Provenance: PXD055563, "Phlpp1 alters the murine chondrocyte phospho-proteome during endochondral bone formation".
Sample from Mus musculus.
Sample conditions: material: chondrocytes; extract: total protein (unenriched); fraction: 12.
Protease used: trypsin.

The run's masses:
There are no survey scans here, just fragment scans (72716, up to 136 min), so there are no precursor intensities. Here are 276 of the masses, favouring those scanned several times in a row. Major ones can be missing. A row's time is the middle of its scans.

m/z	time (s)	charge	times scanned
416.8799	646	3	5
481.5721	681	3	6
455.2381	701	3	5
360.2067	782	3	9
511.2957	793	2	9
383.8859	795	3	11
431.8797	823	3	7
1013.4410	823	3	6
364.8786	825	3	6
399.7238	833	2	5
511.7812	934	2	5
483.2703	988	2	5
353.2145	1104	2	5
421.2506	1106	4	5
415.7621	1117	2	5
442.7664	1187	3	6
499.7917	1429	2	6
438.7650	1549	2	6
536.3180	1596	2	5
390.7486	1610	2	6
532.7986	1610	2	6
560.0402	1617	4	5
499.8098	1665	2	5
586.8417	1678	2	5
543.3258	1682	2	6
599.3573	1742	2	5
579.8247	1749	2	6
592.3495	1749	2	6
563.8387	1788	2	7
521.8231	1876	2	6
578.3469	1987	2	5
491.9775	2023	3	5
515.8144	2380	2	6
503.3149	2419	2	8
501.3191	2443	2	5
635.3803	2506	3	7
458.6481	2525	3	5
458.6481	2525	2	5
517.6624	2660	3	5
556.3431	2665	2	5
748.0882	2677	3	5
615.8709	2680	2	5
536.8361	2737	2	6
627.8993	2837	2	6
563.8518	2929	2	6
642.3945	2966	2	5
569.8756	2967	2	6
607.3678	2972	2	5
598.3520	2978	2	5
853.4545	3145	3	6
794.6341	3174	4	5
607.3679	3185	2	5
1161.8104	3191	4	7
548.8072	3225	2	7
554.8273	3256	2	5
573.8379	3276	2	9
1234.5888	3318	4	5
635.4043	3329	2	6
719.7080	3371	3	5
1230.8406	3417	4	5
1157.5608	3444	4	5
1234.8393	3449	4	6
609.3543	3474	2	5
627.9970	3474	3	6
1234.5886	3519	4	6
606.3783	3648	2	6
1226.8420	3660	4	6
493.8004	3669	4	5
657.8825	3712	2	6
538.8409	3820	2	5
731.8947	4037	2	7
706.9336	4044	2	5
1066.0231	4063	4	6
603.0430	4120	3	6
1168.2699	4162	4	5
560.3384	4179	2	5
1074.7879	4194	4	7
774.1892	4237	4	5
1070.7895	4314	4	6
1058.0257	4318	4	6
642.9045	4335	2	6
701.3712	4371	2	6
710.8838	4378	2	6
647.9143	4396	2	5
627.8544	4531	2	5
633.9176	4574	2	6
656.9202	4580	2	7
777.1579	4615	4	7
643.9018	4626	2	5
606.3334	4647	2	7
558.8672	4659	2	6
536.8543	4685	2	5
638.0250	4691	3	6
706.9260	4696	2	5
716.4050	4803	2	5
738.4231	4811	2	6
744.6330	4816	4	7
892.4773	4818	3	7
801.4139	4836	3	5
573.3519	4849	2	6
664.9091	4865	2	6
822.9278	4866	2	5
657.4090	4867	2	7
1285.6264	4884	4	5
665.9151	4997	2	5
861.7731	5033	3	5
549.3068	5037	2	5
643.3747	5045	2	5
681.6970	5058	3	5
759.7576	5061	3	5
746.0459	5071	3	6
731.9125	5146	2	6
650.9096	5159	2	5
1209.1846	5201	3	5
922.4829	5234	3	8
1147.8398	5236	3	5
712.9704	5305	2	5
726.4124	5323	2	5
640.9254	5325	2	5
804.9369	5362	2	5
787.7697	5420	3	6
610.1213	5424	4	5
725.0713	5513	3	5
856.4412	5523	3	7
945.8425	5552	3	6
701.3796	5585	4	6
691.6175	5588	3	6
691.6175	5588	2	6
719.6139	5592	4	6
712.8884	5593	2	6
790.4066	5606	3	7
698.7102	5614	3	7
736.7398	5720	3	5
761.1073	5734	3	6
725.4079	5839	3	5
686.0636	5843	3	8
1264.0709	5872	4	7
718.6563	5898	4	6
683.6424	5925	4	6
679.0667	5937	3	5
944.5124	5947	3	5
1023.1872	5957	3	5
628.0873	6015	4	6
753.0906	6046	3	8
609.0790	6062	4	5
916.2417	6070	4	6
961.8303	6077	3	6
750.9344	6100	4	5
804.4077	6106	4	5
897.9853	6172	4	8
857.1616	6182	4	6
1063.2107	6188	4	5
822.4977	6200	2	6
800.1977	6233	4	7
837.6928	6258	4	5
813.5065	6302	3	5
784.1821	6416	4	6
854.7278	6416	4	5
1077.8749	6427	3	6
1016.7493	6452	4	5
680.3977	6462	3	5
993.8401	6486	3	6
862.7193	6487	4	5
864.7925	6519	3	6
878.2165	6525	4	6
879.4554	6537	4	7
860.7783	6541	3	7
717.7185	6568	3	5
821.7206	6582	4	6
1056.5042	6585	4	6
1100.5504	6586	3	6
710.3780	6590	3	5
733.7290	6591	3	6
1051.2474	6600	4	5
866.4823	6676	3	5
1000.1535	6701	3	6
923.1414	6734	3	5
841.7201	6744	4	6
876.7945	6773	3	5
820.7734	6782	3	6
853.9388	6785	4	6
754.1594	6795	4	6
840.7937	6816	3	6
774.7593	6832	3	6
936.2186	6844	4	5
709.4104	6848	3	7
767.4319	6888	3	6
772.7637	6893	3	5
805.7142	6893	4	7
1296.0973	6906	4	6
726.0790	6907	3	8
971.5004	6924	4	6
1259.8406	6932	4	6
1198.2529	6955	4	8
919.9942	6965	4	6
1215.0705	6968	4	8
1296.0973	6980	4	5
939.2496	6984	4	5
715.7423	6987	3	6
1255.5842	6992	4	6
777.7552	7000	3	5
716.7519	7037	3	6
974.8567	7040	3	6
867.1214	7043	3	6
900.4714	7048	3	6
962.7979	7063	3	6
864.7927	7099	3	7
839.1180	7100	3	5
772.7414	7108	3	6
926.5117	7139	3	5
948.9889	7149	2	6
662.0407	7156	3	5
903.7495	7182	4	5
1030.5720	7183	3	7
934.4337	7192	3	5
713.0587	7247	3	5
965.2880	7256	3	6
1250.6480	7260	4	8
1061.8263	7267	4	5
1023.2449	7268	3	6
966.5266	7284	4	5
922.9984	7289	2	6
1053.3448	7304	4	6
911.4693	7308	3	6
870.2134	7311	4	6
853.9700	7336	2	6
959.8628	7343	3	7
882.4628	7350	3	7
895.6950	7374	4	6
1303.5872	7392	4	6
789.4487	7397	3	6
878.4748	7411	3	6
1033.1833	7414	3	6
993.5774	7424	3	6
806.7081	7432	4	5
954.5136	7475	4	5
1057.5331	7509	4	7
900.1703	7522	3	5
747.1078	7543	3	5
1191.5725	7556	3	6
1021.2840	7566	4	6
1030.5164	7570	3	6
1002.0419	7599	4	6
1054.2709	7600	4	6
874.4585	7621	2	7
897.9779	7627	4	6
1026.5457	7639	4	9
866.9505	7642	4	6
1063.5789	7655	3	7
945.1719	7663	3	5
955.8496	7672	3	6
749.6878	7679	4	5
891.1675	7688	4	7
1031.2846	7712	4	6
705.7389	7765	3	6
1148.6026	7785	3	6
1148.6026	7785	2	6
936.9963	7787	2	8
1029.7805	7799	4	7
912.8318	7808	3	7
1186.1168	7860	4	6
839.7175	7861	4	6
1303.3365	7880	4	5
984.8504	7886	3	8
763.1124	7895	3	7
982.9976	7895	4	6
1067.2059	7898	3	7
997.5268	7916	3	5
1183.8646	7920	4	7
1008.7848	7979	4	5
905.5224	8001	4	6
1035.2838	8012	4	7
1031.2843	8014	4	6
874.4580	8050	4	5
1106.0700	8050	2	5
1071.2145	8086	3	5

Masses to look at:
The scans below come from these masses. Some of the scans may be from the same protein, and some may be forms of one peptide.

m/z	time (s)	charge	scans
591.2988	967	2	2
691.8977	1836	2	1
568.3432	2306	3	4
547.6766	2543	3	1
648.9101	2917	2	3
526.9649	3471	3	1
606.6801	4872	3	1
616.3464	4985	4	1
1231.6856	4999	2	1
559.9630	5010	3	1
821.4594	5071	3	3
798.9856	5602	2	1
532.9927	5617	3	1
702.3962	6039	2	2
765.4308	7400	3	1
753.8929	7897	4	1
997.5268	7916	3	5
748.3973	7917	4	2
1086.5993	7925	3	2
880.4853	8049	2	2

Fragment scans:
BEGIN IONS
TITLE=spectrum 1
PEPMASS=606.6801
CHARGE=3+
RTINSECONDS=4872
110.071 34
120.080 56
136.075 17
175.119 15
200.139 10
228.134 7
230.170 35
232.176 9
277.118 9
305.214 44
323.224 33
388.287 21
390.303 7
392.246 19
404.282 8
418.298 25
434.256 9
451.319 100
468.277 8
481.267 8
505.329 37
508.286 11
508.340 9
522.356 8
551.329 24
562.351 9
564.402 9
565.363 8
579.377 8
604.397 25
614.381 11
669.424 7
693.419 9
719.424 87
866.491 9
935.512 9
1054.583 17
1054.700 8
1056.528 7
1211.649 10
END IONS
Peak annotations:
451.32: y(1) +K[TMTpro]
579.38: y(2) +Q
693.42: y(3) +N
392.25: b(1) +[TMTpro]-S
505.33: b(2) +L
604.40: b(3) +V
719.42: b(4) +D
866.49: b(5) +F
562.35: y(2)-NH3
935.51: b(6)-H2O
120.08: Imm-F
305.21: intact tag
Candidate: [TMTpro]-SLVDFSTANQK[TMTpro] (confident)
Source protein: Myb-binding protein 1A (Mybbp1a, Q7TPV4)

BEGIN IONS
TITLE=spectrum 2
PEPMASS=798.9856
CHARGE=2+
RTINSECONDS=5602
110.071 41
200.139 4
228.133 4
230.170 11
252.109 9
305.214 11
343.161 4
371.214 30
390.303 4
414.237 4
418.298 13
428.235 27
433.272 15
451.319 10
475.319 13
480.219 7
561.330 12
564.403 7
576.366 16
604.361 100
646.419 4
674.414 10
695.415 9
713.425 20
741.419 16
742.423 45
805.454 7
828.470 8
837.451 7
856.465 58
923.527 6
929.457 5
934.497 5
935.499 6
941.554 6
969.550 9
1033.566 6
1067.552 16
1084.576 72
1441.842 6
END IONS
Peak annotations:
451.32: y(1) +K[TMTpro]
564.40: y(2) +L
433.27: b(1) +[TMTpro]-Q
561.33: b(2) +Q
674.41: b(3) +L
805.45: b(4) +M
934.50: b(5) +E
1033.57: b(6) +V
646.42: a(3)
305.21: intact tag
Candidate: [TMTpro]-QQLMEVLK[TMTpro] (fairly confident)
Source protein: Myb-binding protein 1A (Mybbp1a, Q7TPV4)

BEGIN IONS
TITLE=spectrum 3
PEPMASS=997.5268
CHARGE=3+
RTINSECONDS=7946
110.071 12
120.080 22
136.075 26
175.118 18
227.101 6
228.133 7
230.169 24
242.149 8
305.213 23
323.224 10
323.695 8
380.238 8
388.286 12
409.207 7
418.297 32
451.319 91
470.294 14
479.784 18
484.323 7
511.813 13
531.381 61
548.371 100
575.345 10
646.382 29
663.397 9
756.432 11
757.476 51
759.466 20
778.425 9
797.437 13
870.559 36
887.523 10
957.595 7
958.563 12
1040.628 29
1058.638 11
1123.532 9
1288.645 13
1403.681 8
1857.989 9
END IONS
Peak annotations:
451.32: y(1) +K[TMTpro]
548.37: y(2) +P
663.40: y(3) +D
778.43: y(4) +D
1123.53: y(7) +GC[Carbamidomethyl]Q
418.30: b(1) +[TMTpro]-I
531.38: b(2) +I
757.48: b(4) +PE
870.56: b(5) +I
957.60: b(6) +S
1058.64: b(7) +T
1040.63: b(7)-H2O
227.10: internal PE
120.08: Imm-F
136.08: Imm-Y
305.21: intact tag
Candidate: [TMTpro]-IIPEISTYVGTFLEGC[Carbamidomethyl]QDDPK[TMTpro] (confident)
Source protein: Myb-binding protein 1A (Mybbp1a, Q7TPV4)

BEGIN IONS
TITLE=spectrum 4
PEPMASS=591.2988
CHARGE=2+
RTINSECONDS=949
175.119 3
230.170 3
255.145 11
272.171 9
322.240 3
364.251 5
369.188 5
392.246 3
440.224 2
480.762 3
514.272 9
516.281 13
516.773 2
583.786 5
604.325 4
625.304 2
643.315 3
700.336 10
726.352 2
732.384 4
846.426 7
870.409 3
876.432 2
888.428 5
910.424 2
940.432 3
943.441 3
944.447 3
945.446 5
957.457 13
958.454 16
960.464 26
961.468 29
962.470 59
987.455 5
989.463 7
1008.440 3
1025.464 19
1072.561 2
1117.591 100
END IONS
Peak annotations:
175.12: y(1) +R
272.17: y(2) +P
514.27: y(4) +QN
643.32: y(5) +E
392.25: b(1) +[TMTpro]-S
910.42: b(5)
255.15: y(2)-NH3
369.19: y(3)-NH3
625.30: y(5)-H2O
726.35: y(6)-CH4SO
604.33: b(3)-CH4SO
732.38: b(4)-CH4SO
846.43: b(5)-CH4SO
989.46: b(6)-H2O
364.25: a(1)
Candidate: [TMTpro]-SM[Oxidation]EQNPR (fairly confident)
Source protein: Myb-binding protein 1A (Mybbp1a, Q7TPV4)

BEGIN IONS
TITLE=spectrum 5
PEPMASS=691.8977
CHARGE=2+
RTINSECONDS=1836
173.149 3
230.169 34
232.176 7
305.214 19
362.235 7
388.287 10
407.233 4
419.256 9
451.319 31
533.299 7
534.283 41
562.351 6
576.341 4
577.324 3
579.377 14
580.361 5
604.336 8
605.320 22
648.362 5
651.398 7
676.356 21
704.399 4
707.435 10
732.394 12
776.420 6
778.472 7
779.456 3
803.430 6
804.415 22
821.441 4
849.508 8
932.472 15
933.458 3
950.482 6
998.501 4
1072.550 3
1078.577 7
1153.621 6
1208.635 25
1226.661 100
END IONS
Peak annotations:
451.32: y(1) +K[TMTpro]
579.38: y(2) +Q
707.44: y(3) +Q
778.47: y(4) +A
849.51: y(5) +A
362.24: b(1) +[TMTpro]-G
419.26: b(2) +G
534.28: b(3) +D
605.32: b(4) +A
676.36: b(5) +A
804.42: b(6) +Q
932.47: b(7) +Q
562.35: y(2)-NH3
577.32: a(4)
648.36: a(5)
776.42: a(6)
305.21: intact tag
Candidate: [TMTpro]-GGDAAQQK[TMTpro] (confident)
Source protein: 3'-5' exoribonuclease 1 (Eri1, Q7TMF2)

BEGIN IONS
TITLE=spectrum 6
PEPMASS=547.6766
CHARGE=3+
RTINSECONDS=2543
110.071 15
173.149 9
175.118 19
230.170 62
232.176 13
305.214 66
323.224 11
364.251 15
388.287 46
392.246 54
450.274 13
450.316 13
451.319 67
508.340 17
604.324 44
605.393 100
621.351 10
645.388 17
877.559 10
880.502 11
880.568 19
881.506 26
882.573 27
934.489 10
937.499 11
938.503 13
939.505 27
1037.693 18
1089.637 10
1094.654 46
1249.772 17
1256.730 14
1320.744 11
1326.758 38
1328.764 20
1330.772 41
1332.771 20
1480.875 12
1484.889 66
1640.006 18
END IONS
Peak annotations:
451.32: y(1) +K[TMTpro]
508.34: y(2) +G
605.39: y(3) +P
1037.69: y(4) +K[TMTpro]
1249.77: y(6) +PD
392.25: b(1) +[TMTpro]-S
604.32: b(3) +PD
364.25: a(1)
645.39: internal PDK[TMTpro]
305.21: intact tag
Candidate: [TMTpro]-SPDK[TMTpro]PGK[TMTpro] (confident)
Source protein: Hepatocyte nuclear factor 3-alpha (Foxa1, P35582) (or a close relative)

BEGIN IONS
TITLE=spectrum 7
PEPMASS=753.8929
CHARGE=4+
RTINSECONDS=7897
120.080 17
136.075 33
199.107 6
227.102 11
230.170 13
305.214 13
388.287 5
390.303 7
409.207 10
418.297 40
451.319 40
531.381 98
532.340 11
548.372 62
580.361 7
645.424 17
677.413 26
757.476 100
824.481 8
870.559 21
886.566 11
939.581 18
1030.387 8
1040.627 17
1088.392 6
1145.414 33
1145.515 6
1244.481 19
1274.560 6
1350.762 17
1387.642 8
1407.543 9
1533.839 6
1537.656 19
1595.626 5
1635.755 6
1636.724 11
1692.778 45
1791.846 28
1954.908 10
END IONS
Against scan 3, this peptide measures about 21.98 Da heavier. Recurring here: scan 3's b(1), b(2), b(4), b(5), y(1) and y(2). Moved by the same mass: that scan's y(7) to 1145.52.
Peak annotations:
451.32: y(1) +K[TMTpro]
548.37: y(2) +P
1145.52: y(7)
1274.56: y(8) +E
1387.64: y(9) +L
1635.76: y(11) +TF
1692.78: y(12) +G
1791.85: y(13) +V
1954.91: y(14) +Y
418.30: b(1) +[TMTpro]-I
531.38: b(2) +I
757.48: b(4) +PE
870.56: b(5) +I
939.58: b(6)-H2O
1040.63: b(7)-H2O
390.30: a(1)
199.11: internal PE-CO
227.10: internal PE
120.08: Imm-F
136.08: Imm-Y
305.21: intact tag
Candidate: [TMTpro]-IIPEISTYVGTFLEGC[Carbamidomethyl]QDDPK[TMTpro] with a sodium ion in place of a proton (+21.982 Da) (unlocalised) (fairly confident)
Source protein: Myb-binding protein 1A (Mybbp1a, Q7TPV4)

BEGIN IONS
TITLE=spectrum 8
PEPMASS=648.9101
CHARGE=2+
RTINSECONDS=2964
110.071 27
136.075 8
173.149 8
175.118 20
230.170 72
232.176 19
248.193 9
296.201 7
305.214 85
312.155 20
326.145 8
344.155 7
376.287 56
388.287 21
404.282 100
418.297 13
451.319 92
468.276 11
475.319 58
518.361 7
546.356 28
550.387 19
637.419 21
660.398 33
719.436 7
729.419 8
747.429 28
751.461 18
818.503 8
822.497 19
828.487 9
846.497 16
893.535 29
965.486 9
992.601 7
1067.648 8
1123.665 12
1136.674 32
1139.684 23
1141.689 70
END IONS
Peak annotations:
451.32: y(1) +K[TMTpro]
550.39: y(2) +V
637.42: y(3) +S
751.46: y(4) +N
822.50: y(5) +A
893.54: y(6) +A
404.28: b(1) +[TMTpro]-V
475.32: b(2) +A
546.36: b(3) +A
660.40: b(4) +N
747.43: b(5) +S
846.50: b(6) +V
729.42: b(5)-H2O
828.49: b(6)-H2O
376.29: a(1)
518.36: a(3)
719.44: a(5)
818.50: a(6)
344.16: internal AANS
305.21: intact tag
Candidate: [TMTpro]-VAANSVK[TMTpro] (confident)
Source protein: Myb-binding protein 1A (Mybbp1a, Q7TPV4)

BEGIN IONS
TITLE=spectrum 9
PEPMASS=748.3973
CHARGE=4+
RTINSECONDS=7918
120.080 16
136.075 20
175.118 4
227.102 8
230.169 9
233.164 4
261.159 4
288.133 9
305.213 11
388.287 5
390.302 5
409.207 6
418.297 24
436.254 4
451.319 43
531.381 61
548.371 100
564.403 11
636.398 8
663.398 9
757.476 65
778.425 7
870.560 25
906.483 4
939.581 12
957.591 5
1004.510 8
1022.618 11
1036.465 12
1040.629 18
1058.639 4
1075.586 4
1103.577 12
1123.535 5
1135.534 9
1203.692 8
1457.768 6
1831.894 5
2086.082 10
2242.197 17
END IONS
Same neutral mass as scan 3, in a different charge state and at about the same time. Shared peaks include that scan's b(5), b(6), b(7), y(1), y(2), y(3), y(4) and y(7).
Peak annotations:
451.32: y(1) +K[TMTpro]
548.37: y(2) +P
663.40: y(3) +D
778.43: y(4) +D
906.48: y(5) +Q
1123.54: y(7) +GC[Carbamidomethyl]
418.30: b(1) +[TMTpro]-I
531.38: b(2) +I
757.48: b(4) +PE
870.56: b(5) +I
957.59: b(6) +S
1058.64: b(7) +T
939.58: b(6)-H2O
1040.63: b(7)-H2O
1203.69: b(8)-H2O
390.30: a(1)
227.10: internal PE
233.16: internal FL-CO
261.16: internal FL
120.08: Imm-F
136.08: Imm-Y
305.21: intact tag
Candidate: [TMTpro]-IIPEISTYVGTFLEGC[Carbamidomethyl]QDDPK[TMTpro] (confident)
Source protein: Myb-binding protein 1A (Mybbp1a, Q7TPV4)

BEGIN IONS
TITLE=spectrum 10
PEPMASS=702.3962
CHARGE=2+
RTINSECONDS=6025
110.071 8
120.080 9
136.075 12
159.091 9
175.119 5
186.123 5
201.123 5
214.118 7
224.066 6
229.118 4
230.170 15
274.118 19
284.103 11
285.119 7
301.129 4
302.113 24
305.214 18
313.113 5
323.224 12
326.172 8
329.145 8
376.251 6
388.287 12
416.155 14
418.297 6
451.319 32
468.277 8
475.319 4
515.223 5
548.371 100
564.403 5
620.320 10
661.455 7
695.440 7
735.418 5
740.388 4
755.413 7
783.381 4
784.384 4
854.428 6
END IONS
Peak annotations:
451.32: y(1) +K[TMTpro]
548.37: y(2) +P
661.46: y(3) +I
302.11: b(2) +DW
416.16: b(3) +N
515.22: b(4) +V
284.10: b(2)-H2O
274.12: a(2)
186.12: internal NV-CO
201.12: internal DL-CO
214.12: internal NV
229.12: internal DL
301.13: internal WN
329.15: internal NVD
159.09: Imm-W
305.21: intact tag
Candidate: DWNVDLIPK[TMTpro] (confident)
Source protein: Rab GDP dissociation inhibitor beta (Gdi2, Q61598) (or a close relative)

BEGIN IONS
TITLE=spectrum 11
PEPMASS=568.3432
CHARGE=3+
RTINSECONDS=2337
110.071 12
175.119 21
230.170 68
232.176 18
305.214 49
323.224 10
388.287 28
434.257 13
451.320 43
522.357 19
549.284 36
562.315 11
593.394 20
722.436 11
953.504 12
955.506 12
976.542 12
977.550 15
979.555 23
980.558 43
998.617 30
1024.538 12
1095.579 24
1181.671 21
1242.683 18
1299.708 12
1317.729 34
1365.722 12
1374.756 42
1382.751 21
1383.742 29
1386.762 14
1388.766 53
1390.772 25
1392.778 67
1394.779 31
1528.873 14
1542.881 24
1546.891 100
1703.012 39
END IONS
Peak annotations:
451.32: y(1) +K[TMTpro]
522.36: y(2) +A
593.39: y(3) +A
722.44: y(4) +E
434.26: b(1) +[TMTpro]-E
549.28: b(2) +D
1181.67: b(5) +K[TMTpro]EA
1703.01: precursor
305.21: intact tag
Candidate: [TMTpro]-EDK[TMTpro]EAAK[TMTpro] (fairly confident)
Source protein: Multiple myeloma tumor-associated protein 2 homolog (Mmtag2, Q99LX5)

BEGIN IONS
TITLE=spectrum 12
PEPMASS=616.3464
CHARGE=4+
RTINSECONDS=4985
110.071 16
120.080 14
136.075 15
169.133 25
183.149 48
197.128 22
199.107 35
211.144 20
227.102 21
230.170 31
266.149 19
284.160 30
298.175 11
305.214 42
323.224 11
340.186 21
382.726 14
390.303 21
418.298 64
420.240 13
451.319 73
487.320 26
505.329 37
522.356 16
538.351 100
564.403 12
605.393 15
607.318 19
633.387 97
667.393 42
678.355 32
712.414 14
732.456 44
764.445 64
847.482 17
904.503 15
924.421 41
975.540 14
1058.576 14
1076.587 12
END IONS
Peak annotations:
451.32: y(1) +K[TMTpro]
538.35: y(2) +S
667.39: y(3) +E
764.45: y(4) +P
382.73: y(4)^2+
418.30: b(1) +[TMTpro]-L
505.33: b(2) +S
633.39: b(3) +Q
732.46: b(4) +V
847.48: b(5) +N[Deamidated]
904.50: b(6) +G
975.54: b(7) +A
1076.59: b(8) +T
487.32: b(2)-H2O
1058.58: b(8)-H2O
390.30: a(1)
605.39: a(3)
169.13: internal PV-CO
183.15: internal PI-CO
197.13: internal PV
199.11: internal TP
211.14: internal PI
227.10: internal EP
266.15: internal PVS-H2O
284.16: internal PVS
298.18: internal TPV
340.19: internal PIE
305.21: intact tag
Candidate: [TMTpro]-LSQVN[Deamidated]GATPVSPIEPESK[TMTpro] (confident)
Source protein: Myb-binding protein 1A (Mybbp1a, Q7TPV4)

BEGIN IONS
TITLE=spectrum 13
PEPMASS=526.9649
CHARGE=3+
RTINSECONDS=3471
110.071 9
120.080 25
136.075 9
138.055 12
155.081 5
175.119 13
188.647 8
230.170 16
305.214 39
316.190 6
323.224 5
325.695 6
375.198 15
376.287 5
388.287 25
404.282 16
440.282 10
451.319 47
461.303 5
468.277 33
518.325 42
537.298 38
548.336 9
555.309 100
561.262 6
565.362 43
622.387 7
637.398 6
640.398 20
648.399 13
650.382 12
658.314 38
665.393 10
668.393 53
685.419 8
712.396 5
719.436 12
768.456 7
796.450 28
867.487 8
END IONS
Peak annotations:
451.32: y(1) +K[TMTpro]
565.36: y(2) +N
712.40: y(3) +M[Oxidation]
468.28: b(1) +[TMTpro]-Y
555.31: b(2) +S
668.39: b(3) +L
796.45: b(4) +Q
867.49: b(5) +A
548.34: y(2)-NH3
648.40: y(3)-CH4SO
719.44: y(4)-CH4SO
537.30: b(2)-H2O
650.38: b(3)-H2O
440.28: a(1)
640.40: a(3)
768.46: a(4)
136.08: Imm-Y
305.21: intact tag
Candidate: [TMTpro]-YSLQAM[Oxidation]NK[TMTpro] (confident)
Source protein: Myb-binding protein 1A (Mybbp1a, Q7TPV4)

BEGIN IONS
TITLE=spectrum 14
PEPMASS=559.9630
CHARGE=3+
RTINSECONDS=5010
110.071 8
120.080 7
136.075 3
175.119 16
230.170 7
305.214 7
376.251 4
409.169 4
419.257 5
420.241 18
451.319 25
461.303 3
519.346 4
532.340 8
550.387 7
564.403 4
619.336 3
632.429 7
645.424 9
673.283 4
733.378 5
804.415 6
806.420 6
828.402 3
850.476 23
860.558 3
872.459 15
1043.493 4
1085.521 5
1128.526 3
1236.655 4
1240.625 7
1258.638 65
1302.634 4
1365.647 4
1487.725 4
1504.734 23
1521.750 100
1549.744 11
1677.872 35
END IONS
Peak annotations:
175.12: y(1) +R
850.48: y(7)
1258.64: y(11)
420.24: b(1) +[TMTpro]-D
828.40: b(5)
1043.49: b(7) +SQ
1128.53: y(10)-NH3
1240.63: y(11)-H2O
1677.87: precursor
409.17: internal LGTD[Cation:Na]
120.08: Imm-F
305.21: intact tag
Candidate: [TMTpro]-DLGTDSQIFISR, carrying a sodium ion in place of a proton (+21.982 Da) at an undetermined site (doubtful)
Source protein: Rab GDP dissociation inhibitor beta (Gdi2, Q61598), if the peptide is right

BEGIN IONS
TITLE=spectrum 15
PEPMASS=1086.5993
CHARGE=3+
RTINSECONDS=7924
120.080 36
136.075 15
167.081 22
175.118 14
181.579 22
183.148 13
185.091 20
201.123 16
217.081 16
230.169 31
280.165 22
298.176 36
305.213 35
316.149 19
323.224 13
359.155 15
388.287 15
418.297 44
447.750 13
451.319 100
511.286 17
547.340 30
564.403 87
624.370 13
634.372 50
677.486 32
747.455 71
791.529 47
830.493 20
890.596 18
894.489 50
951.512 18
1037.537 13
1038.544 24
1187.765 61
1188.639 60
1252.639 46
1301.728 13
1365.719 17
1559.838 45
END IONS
Peak annotations:
451.32: y(1) +K[TMTpro]
564.40: y(2) +L
677.49: y(3) +I
791.53: y(4) +N
890.60: y(5) +V
1187.77: y(8) +PSL
418.30: b(1) +[TMTpro]-L
547.34: b(2) +E
634.37: b(3) +S
747.46: b(4) +L
894.49: b(5) +M[Oxidation]
951.51: b(6) +G
1038.54: b(7) +S
1252.64: b(9) +VD
1365.72: b(10) +L
830.49: b(5)-CH4SO
1188.64: b(9)-CH4SO
1301.73: b(10)-CH4SO
167.08: internal PS-H2O
185.09: internal PS
201.12: internal SL
217.08: internal ES
280.17: internal IPS-H2O
298.18: internal IPS
359.16: internal GSVD
511.29: internal PSLVN
624.37: internal PSLVNI
120.08: Imm-F
305.21: intact tag
Candidate: [TMTpro]-LESLM[Oxidation]GSVDLFSEDNIPSLVNILK[TMTpro] (confident)
Source protein: Myb-binding protein 1A (Mybbp1a, Q7TPV4)

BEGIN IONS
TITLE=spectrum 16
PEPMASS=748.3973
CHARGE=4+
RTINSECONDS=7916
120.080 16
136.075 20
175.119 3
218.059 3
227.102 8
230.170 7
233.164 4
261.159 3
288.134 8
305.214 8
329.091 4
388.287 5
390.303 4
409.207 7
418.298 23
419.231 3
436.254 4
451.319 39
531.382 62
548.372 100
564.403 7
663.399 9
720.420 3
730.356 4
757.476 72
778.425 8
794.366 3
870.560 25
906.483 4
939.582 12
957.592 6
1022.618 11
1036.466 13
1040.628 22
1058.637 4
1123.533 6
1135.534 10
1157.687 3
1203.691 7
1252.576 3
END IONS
The same precursor as scan 9 and at about the same time. Shared peaks include scan 9's b(6), b(7), y(1), y(2), y(3), y(4), y(5) and y(7).
Peak annotations:
451.32: y(1) +K[TMTpro]
548.37: y(2) +P
663.40: y(3) +D
778.43: y(4) +D
906.48: y(5) +Q
1123.53: y(7) +GC[Carbamidomethyl]
1252.58: y(8) +E
418.30: b(1) +[TMTpro]-I
531.38: b(2) +I
757.48: b(4) +PE
870.56: b(5) +I
957.59: b(6) +S
1058.64: b(7) +T
939.58: b(6)-H2O
1040.63: b(7)-H2O
1203.69: b(8)-H2O
390.30: a(1)
218.06: internal GC[Carbamidomethyl]
227.10: internal PE
233.16: internal FL-CO
261.16: internal FL
419.23: internal GTFL
120.08: Imm-F
136.08: Imm-Y
305.21: intact tag
Candidate: [TMTpro]-IIPEISTYVGTFLEGC[Carbamidomethyl]QDDPK[TMTpro] (confident)
Source protein: Myb-binding protein 1A (Mybbp1a, Q7TPV4)

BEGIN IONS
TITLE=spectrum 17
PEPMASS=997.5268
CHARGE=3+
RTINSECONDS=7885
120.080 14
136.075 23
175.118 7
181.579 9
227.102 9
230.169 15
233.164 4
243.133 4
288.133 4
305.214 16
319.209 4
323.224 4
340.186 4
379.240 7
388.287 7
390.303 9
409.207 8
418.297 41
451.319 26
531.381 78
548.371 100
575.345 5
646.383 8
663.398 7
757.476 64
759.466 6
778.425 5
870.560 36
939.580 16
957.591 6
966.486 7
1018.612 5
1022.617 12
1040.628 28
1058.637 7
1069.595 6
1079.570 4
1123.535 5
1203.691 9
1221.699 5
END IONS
The same precursor as scan 3. Shared peaks include that scan's b(5), b(6), b(7), y(1), y(2), y(3), y(4) and y(7).
Peak annotations:
451.32: y(1) +K[TMTpro]
548.37: y(2) +P
663.40: y(3) +D
778.43: y(4) +D
1123.54: y(7) +GC[Carbamidomethyl]Q
418.30: b(1) +[TMTpro]-I
531.38: b(2) +I
757.48: b(4) +PE
870.56: b(5) +I
957.59: b(6) +S
1058.64: b(7) +T
1221.70: b(8) +Y
939.58: b(6)-H2O
1040.63: b(7)-H2O
1203.69: b(8)-H2O
390.30: a(1)
227.10: internal PE
243.13: internal EI
340.19: internal IPE
120.08: Imm-F
136.08: Imm-Y
305.21: intact tag
Candidate: [TMTpro]-IIPEISTYVGTFLEGC[Carbamidomethyl]QDDPK[TMTpro] (confident)
Source protein: Myb-binding protein 1A (Mybbp1a, Q7TPV4)

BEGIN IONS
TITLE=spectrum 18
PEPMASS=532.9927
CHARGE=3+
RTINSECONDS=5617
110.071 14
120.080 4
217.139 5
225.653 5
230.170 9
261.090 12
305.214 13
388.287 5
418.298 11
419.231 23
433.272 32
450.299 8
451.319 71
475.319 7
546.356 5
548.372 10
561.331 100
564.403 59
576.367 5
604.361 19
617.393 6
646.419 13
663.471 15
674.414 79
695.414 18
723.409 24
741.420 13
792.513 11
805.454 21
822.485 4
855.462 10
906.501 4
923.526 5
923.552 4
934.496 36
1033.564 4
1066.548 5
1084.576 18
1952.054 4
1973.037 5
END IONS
Same neutral mass as scan 2, in a different charge state and at about the same time. Shared peaks include scan 2's b(1), b(2), b(3), b(4), b(5), b(6), y(1) and y(2).
Peak annotations:
451.32: y(1) +K[TMTpro]
564.40: y(2) +L
663.47: y(3) +V
792.51: y(4) +E
923.55: y(5) +M
433.27: b(1) +[TMTpro]-Q
561.33: b(2) +Q
674.41: b(3) +L
805.45: b(4) +M
934.50: b(5) +E
1033.56: b(6) +V
646.42: a(3)
906.50: a(5)
261.09: internal ME
305.21: intact tag
Candidate: [TMTpro]-QQLMEVLK[TMTpro] (confident)
Source protein: Myb-binding protein 1A (Mybbp1a, Q7TPV4)

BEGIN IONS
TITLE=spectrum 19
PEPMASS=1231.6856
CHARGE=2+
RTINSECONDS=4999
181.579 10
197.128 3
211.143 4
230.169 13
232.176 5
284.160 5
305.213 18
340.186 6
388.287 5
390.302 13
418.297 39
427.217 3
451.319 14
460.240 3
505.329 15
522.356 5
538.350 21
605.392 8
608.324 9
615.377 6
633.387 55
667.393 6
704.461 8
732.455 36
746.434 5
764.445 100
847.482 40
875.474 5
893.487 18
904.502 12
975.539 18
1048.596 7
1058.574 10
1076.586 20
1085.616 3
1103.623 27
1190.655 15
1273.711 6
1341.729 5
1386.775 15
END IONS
Same neutral mass as scan 12, at another charge and at about the same time. Recurring here: that scan's b(5), b(6), b(7), b(8), y(1), y(2), y(3) and y(4).
Peak annotations:
451.32: y(1) +K[TMTpro]
538.35: y(2) +S
667.39: y(3) +E
764.45: y(4) +P
893.49: y(5) +E
1103.62: y(7) +PI
1190.66: y(8) +S
1386.78: y(10) +PV
418.30: b(1) +[TMTpro]-L
505.33: b(2) +S
633.39: b(3) +Q
732.46: b(4) +V
847.48: b(5) +N[Deamidated]
904.50: b(6) +G
975.54: b(7) +A
1076.59: b(8) +T
746.43: y(4)-H2O
875.47: y(5)-H2O
1085.62: y(7)-H2O
615.38: b(3)-H2O
1058.57: b(8)-H2O
1341.73: b(11)-H2O
390.30: a(1)
605.39: a(3)
704.46: a(4)
1048.60: a(8)
197.13: internal PV
211.14: internal PI
284.16: internal PVS
340.19: internal PIE
427.22: internal SPIE
305.21: intact tag
Candidate: [TMTpro]-LSQVN[Deamidated]GATPVSPIEPESK[TMTpro] (confident)
Source protein: Myb-binding protein 1A (Mybbp1a, Q7TPV4)

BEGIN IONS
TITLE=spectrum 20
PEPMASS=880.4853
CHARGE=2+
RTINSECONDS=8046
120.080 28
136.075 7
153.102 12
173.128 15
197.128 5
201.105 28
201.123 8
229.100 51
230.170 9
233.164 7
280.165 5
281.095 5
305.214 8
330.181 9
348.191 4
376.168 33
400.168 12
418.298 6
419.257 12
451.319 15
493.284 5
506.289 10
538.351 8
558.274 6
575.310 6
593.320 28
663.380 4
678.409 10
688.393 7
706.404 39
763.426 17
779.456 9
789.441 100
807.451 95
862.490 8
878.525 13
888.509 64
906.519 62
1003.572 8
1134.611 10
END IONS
Peak annotations:
419.26: b(1) +[TMTpro]-N
506.29: b(2) +S
593.32: b(3) +S
706.40: b(4) +L
807.45: b(5) +T
906.52: b(6) +V
1003.57: b(7) +P
1134.61: b(8) +M
348.19: y(3)-H2O
575.31: b(3)-H2O
688.39: b(4)-H2O
789.44: b(5)-H2O
888.51: b(6)-H2O
678.41: a(4)
779.46: a(5)
878.53: a(6)
173.13: internal SL-CO
197.13: internal VP
201.11: internal PM-CO
201.12: internal SL
229.10: internal PM
376.17: internal PMF
120.08: Imm-F
305.21: intact tag
Candidate: [TMTpro]-NSSLTVPMFLSLF (confident)
Source protein: Myb-binding protein 1A (Mybbp1a, Q7TPV4)

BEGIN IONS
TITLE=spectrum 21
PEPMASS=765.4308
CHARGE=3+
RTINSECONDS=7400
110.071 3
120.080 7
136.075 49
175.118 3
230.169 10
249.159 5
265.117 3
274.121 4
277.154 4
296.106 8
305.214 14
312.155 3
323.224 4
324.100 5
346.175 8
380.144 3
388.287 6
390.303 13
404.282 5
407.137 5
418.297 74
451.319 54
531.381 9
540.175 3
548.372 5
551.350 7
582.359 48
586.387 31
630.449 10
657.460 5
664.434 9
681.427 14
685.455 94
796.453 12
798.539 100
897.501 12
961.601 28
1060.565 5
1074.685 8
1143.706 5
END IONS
Peak annotations:
451.32: y(1) +K[TMTpro]
582.36: y(2) +M
681.43: y(3) +V
796.45: y(4) +D
897.50: y(5) +T
1060.57: y(6) +Y
418.30: b(1) +[TMTpro]-I
586.39: b(3) +PA
685.46: b(4) +V
798.54: b(5) +L
961.60: b(6) +Y
1074.69: b(7) +L
390.30: a(1)
657.46: a(4)
249.16: internal LY-CO
265.12: internal YT
274.12: internal LC[Carbamidomethyl]
277.15: internal LY
296.11: internal C[Carbamidomethyl]Y-CO
324.10: internal C[Carbamidomethyl]Y
380.14: internal YTD
540.18: internal C[Carbamidomethyl]YTD
136.08: Imm-Y
305.21: intact tag
Candidate: [TMTpro]-IPAVLYLC[Carbamidomethyl]YTDVMK[TMTpro] (confident)
Source protein: Proteasome assembly chaperone 1 (Psmg1, Q9JK23)

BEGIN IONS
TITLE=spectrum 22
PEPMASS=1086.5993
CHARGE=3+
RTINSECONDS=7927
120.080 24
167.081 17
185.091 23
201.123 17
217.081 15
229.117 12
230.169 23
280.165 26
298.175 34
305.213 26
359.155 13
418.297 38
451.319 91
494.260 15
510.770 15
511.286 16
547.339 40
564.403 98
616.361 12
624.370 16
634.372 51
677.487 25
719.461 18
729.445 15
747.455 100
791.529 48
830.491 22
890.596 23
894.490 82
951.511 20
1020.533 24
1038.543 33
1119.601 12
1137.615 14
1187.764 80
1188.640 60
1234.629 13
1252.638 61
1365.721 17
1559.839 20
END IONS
The same precursor as scan 15 and at about the same time. Recurring here: that scan's b(9), b(10), y(1), y(2), y(3), y(4), y(5) and y(8).
Peak annotations:
451.32: y(1) +K[TMTpro]
564.40: y(2) +L
677.49: y(3) +I
791.53: y(4) +N
890.60: y(5) +V
1187.76: y(8) +PSL
418.30: b(1) +[TMTpro]-L
547.34: b(2) +E
634.37: b(3) +S
747.46: b(4) +L
894.49: b(5) +M[Oxidation]
951.51: b(6) +G
1038.54: b(7) +S
1137.62: b(8) +V
1252.64: b(9) +D
1365.72: b(10) +L
616.36: b(3)-H2O
729.45: b(4)-H2O
830.49: b(5)-CH4SO
1020.53: b(7)-H2O
1119.60: b(8)-H2O
1188.64: b(9)-CH4SO
1234.63: b(9)-H2O
719.46: a(4)
167.08: internal PS-H2O
185.09: internal PS
201.12: internal SL
217.08: internal ES
229.12: internal DL
280.17: internal IPS-H2O
298.18: internal IPS
359.16: internal GSVD
511.29: internal PSLVN
624.37: internal PSLVNI
120.08: Imm-F
305.21: intact tag
Candidate: [TMTpro]-LESLM[Oxidation]GSVDLFSEDNIPSLVNILK[TMTpro] (confident)
Source protein: Myb-binding protein 1A (Mybbp1a, Q7TPV4)

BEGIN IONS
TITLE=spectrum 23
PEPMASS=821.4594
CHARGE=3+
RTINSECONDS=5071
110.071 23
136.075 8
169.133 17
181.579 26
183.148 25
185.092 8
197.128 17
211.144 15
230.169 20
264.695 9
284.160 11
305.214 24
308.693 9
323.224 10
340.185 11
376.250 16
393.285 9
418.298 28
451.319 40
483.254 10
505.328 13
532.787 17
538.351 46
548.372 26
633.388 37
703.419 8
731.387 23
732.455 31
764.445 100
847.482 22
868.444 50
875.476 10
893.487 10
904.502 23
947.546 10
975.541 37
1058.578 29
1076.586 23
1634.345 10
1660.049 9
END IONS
Same neutral mass as scan 12, in a different charge state. The peaks in common include that scan's b(4), b(5), b(6), b(7), b(8), y(1), y(2) and y(4).
Peak annotations:
451.32: y(1) +K[TMTpro]
538.35: y(2) +S
764.45: y(4) +PE
893.49: y(5) +E
418.30: b(1) +[TMTpro]-L
505.33: b(2) +S
633.39: b(3) +Q
732.46: b(4) +V
847.48: b(5) +N[Deamidated]
904.50: b(6) +G
975.54: b(7) +A
1076.59: b(8) +T
875.48: y(5)-H2O
1058.58: b(8)-H2O
947.55: a(7)
169.13: internal PV-CO
183.15: internal PI-CO
185.09: internal SP
197.13: internal PV
211.14: internal PI
284.16: internal PVS
340.19: internal PIE
305.21: intact tag
Candidate: [TMTpro]-LSQVN[Deamidated]GATPVSPIEPESK[TMTpro] (confident)
Source protein: Myb-binding protein 1A (Mybbp1a, Q7TPV4)

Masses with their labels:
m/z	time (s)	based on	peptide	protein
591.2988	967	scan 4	[TMTpro]-SM[Oxidation]EQNPR	Mybbp1a
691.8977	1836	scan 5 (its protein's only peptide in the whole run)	[TMTpro]-GGDAAQQK[TMTpro]	Eri1 (rests on one peptide)
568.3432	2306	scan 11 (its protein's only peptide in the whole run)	[TMTpro]-EDK[TMTpro]EAAK[TMTpro]	Mmtag2 (rests on one peptide)
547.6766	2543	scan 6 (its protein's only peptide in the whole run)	[TMTpro]-SPDK[TMTpro]PGK[TMTpro]	Foxa1 (or a close relative) (rests on one peptide)
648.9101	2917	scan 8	[TMTpro]-VAANSVK[TMTpro]	Mybbp1a
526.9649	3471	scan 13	[TMTpro]-YSLQAM[Oxidation]NK[TMTpro]	Mybbp1a
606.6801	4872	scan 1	[TMTpro]-SLVDFSTANQK[TMTpro]	Mybbp1a
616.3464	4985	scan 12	[TMTpro]-LSQVN[Deamidated]GATPVSPIEPESK[TMTpro]	Mybbp1a
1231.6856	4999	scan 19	[TMTpro]-LSQVN[Deamidated]GATPVSPIEPESK[TMTpro]	Mybbp1a
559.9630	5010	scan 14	[TMTpro]-DLGTDSQIFISR plus a sodium ion in place of a proton (+21.982 Da), site not determined (only a guess)	Gdi2, if the peptide is right
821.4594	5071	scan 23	[TMTpro]-LSQVN[Deamidated]GATPVSPIEPESK[TMTpro]	Mybbp1a
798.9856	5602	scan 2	[TMTpro]-QQLMEVLK[TMTpro]	Mybbp1a
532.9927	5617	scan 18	[TMTpro]-QQLMEVLK[TMTpro]	Mybbp1a
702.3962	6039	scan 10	DWNVDLIPK[TMTpro]	Gdi2 (or a close relative)
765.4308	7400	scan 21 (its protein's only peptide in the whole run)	[TMTpro]-IPAVLYLC[Carbamidomethyl]YTDVMK[TMTpro]	Psmg1 (rests on one peptide)
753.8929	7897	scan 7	[TMTpro]-IIPEISTYVGTFLEGC[Carbamidomethyl]QDDPK[TMTpro] with a sodium ion in place of a proton (+21.982 Da) (unlocalised)	Mybbp1a
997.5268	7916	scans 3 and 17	[TMTpro]-IIPEISTYVGTFLEGC[Carbamidomethyl]QDDPK[TMTpro]	Mybbp1a
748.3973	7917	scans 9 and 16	[TMTpro]-IIPEISTYVGTFLEGC[Carbamidomethyl]QDDPK[TMTpro]	Mybbp1a
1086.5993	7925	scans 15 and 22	[TMTpro]-LESLM[Oxidation]GSVDLFSEDNIPSLVNILK[TMTpro]	Mybbp1a
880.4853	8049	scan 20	[TMTpro]-NSSLTVPMFLSLF	Mybbp1a

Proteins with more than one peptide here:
- Scans 1, 2, 3, 4, 7, 8, 9, 12, 13, 15, 16, 17, 18, 19, 20, 22 and 23: 9 peptides of Myb-binding protein 1A (Mybbp1a, Q7TPV4). These scans cover residues 117-124, 227-257, 346-366, 419-429, 625-631, 757-764, 985-997 and 1270-1287 of its 1344 residues.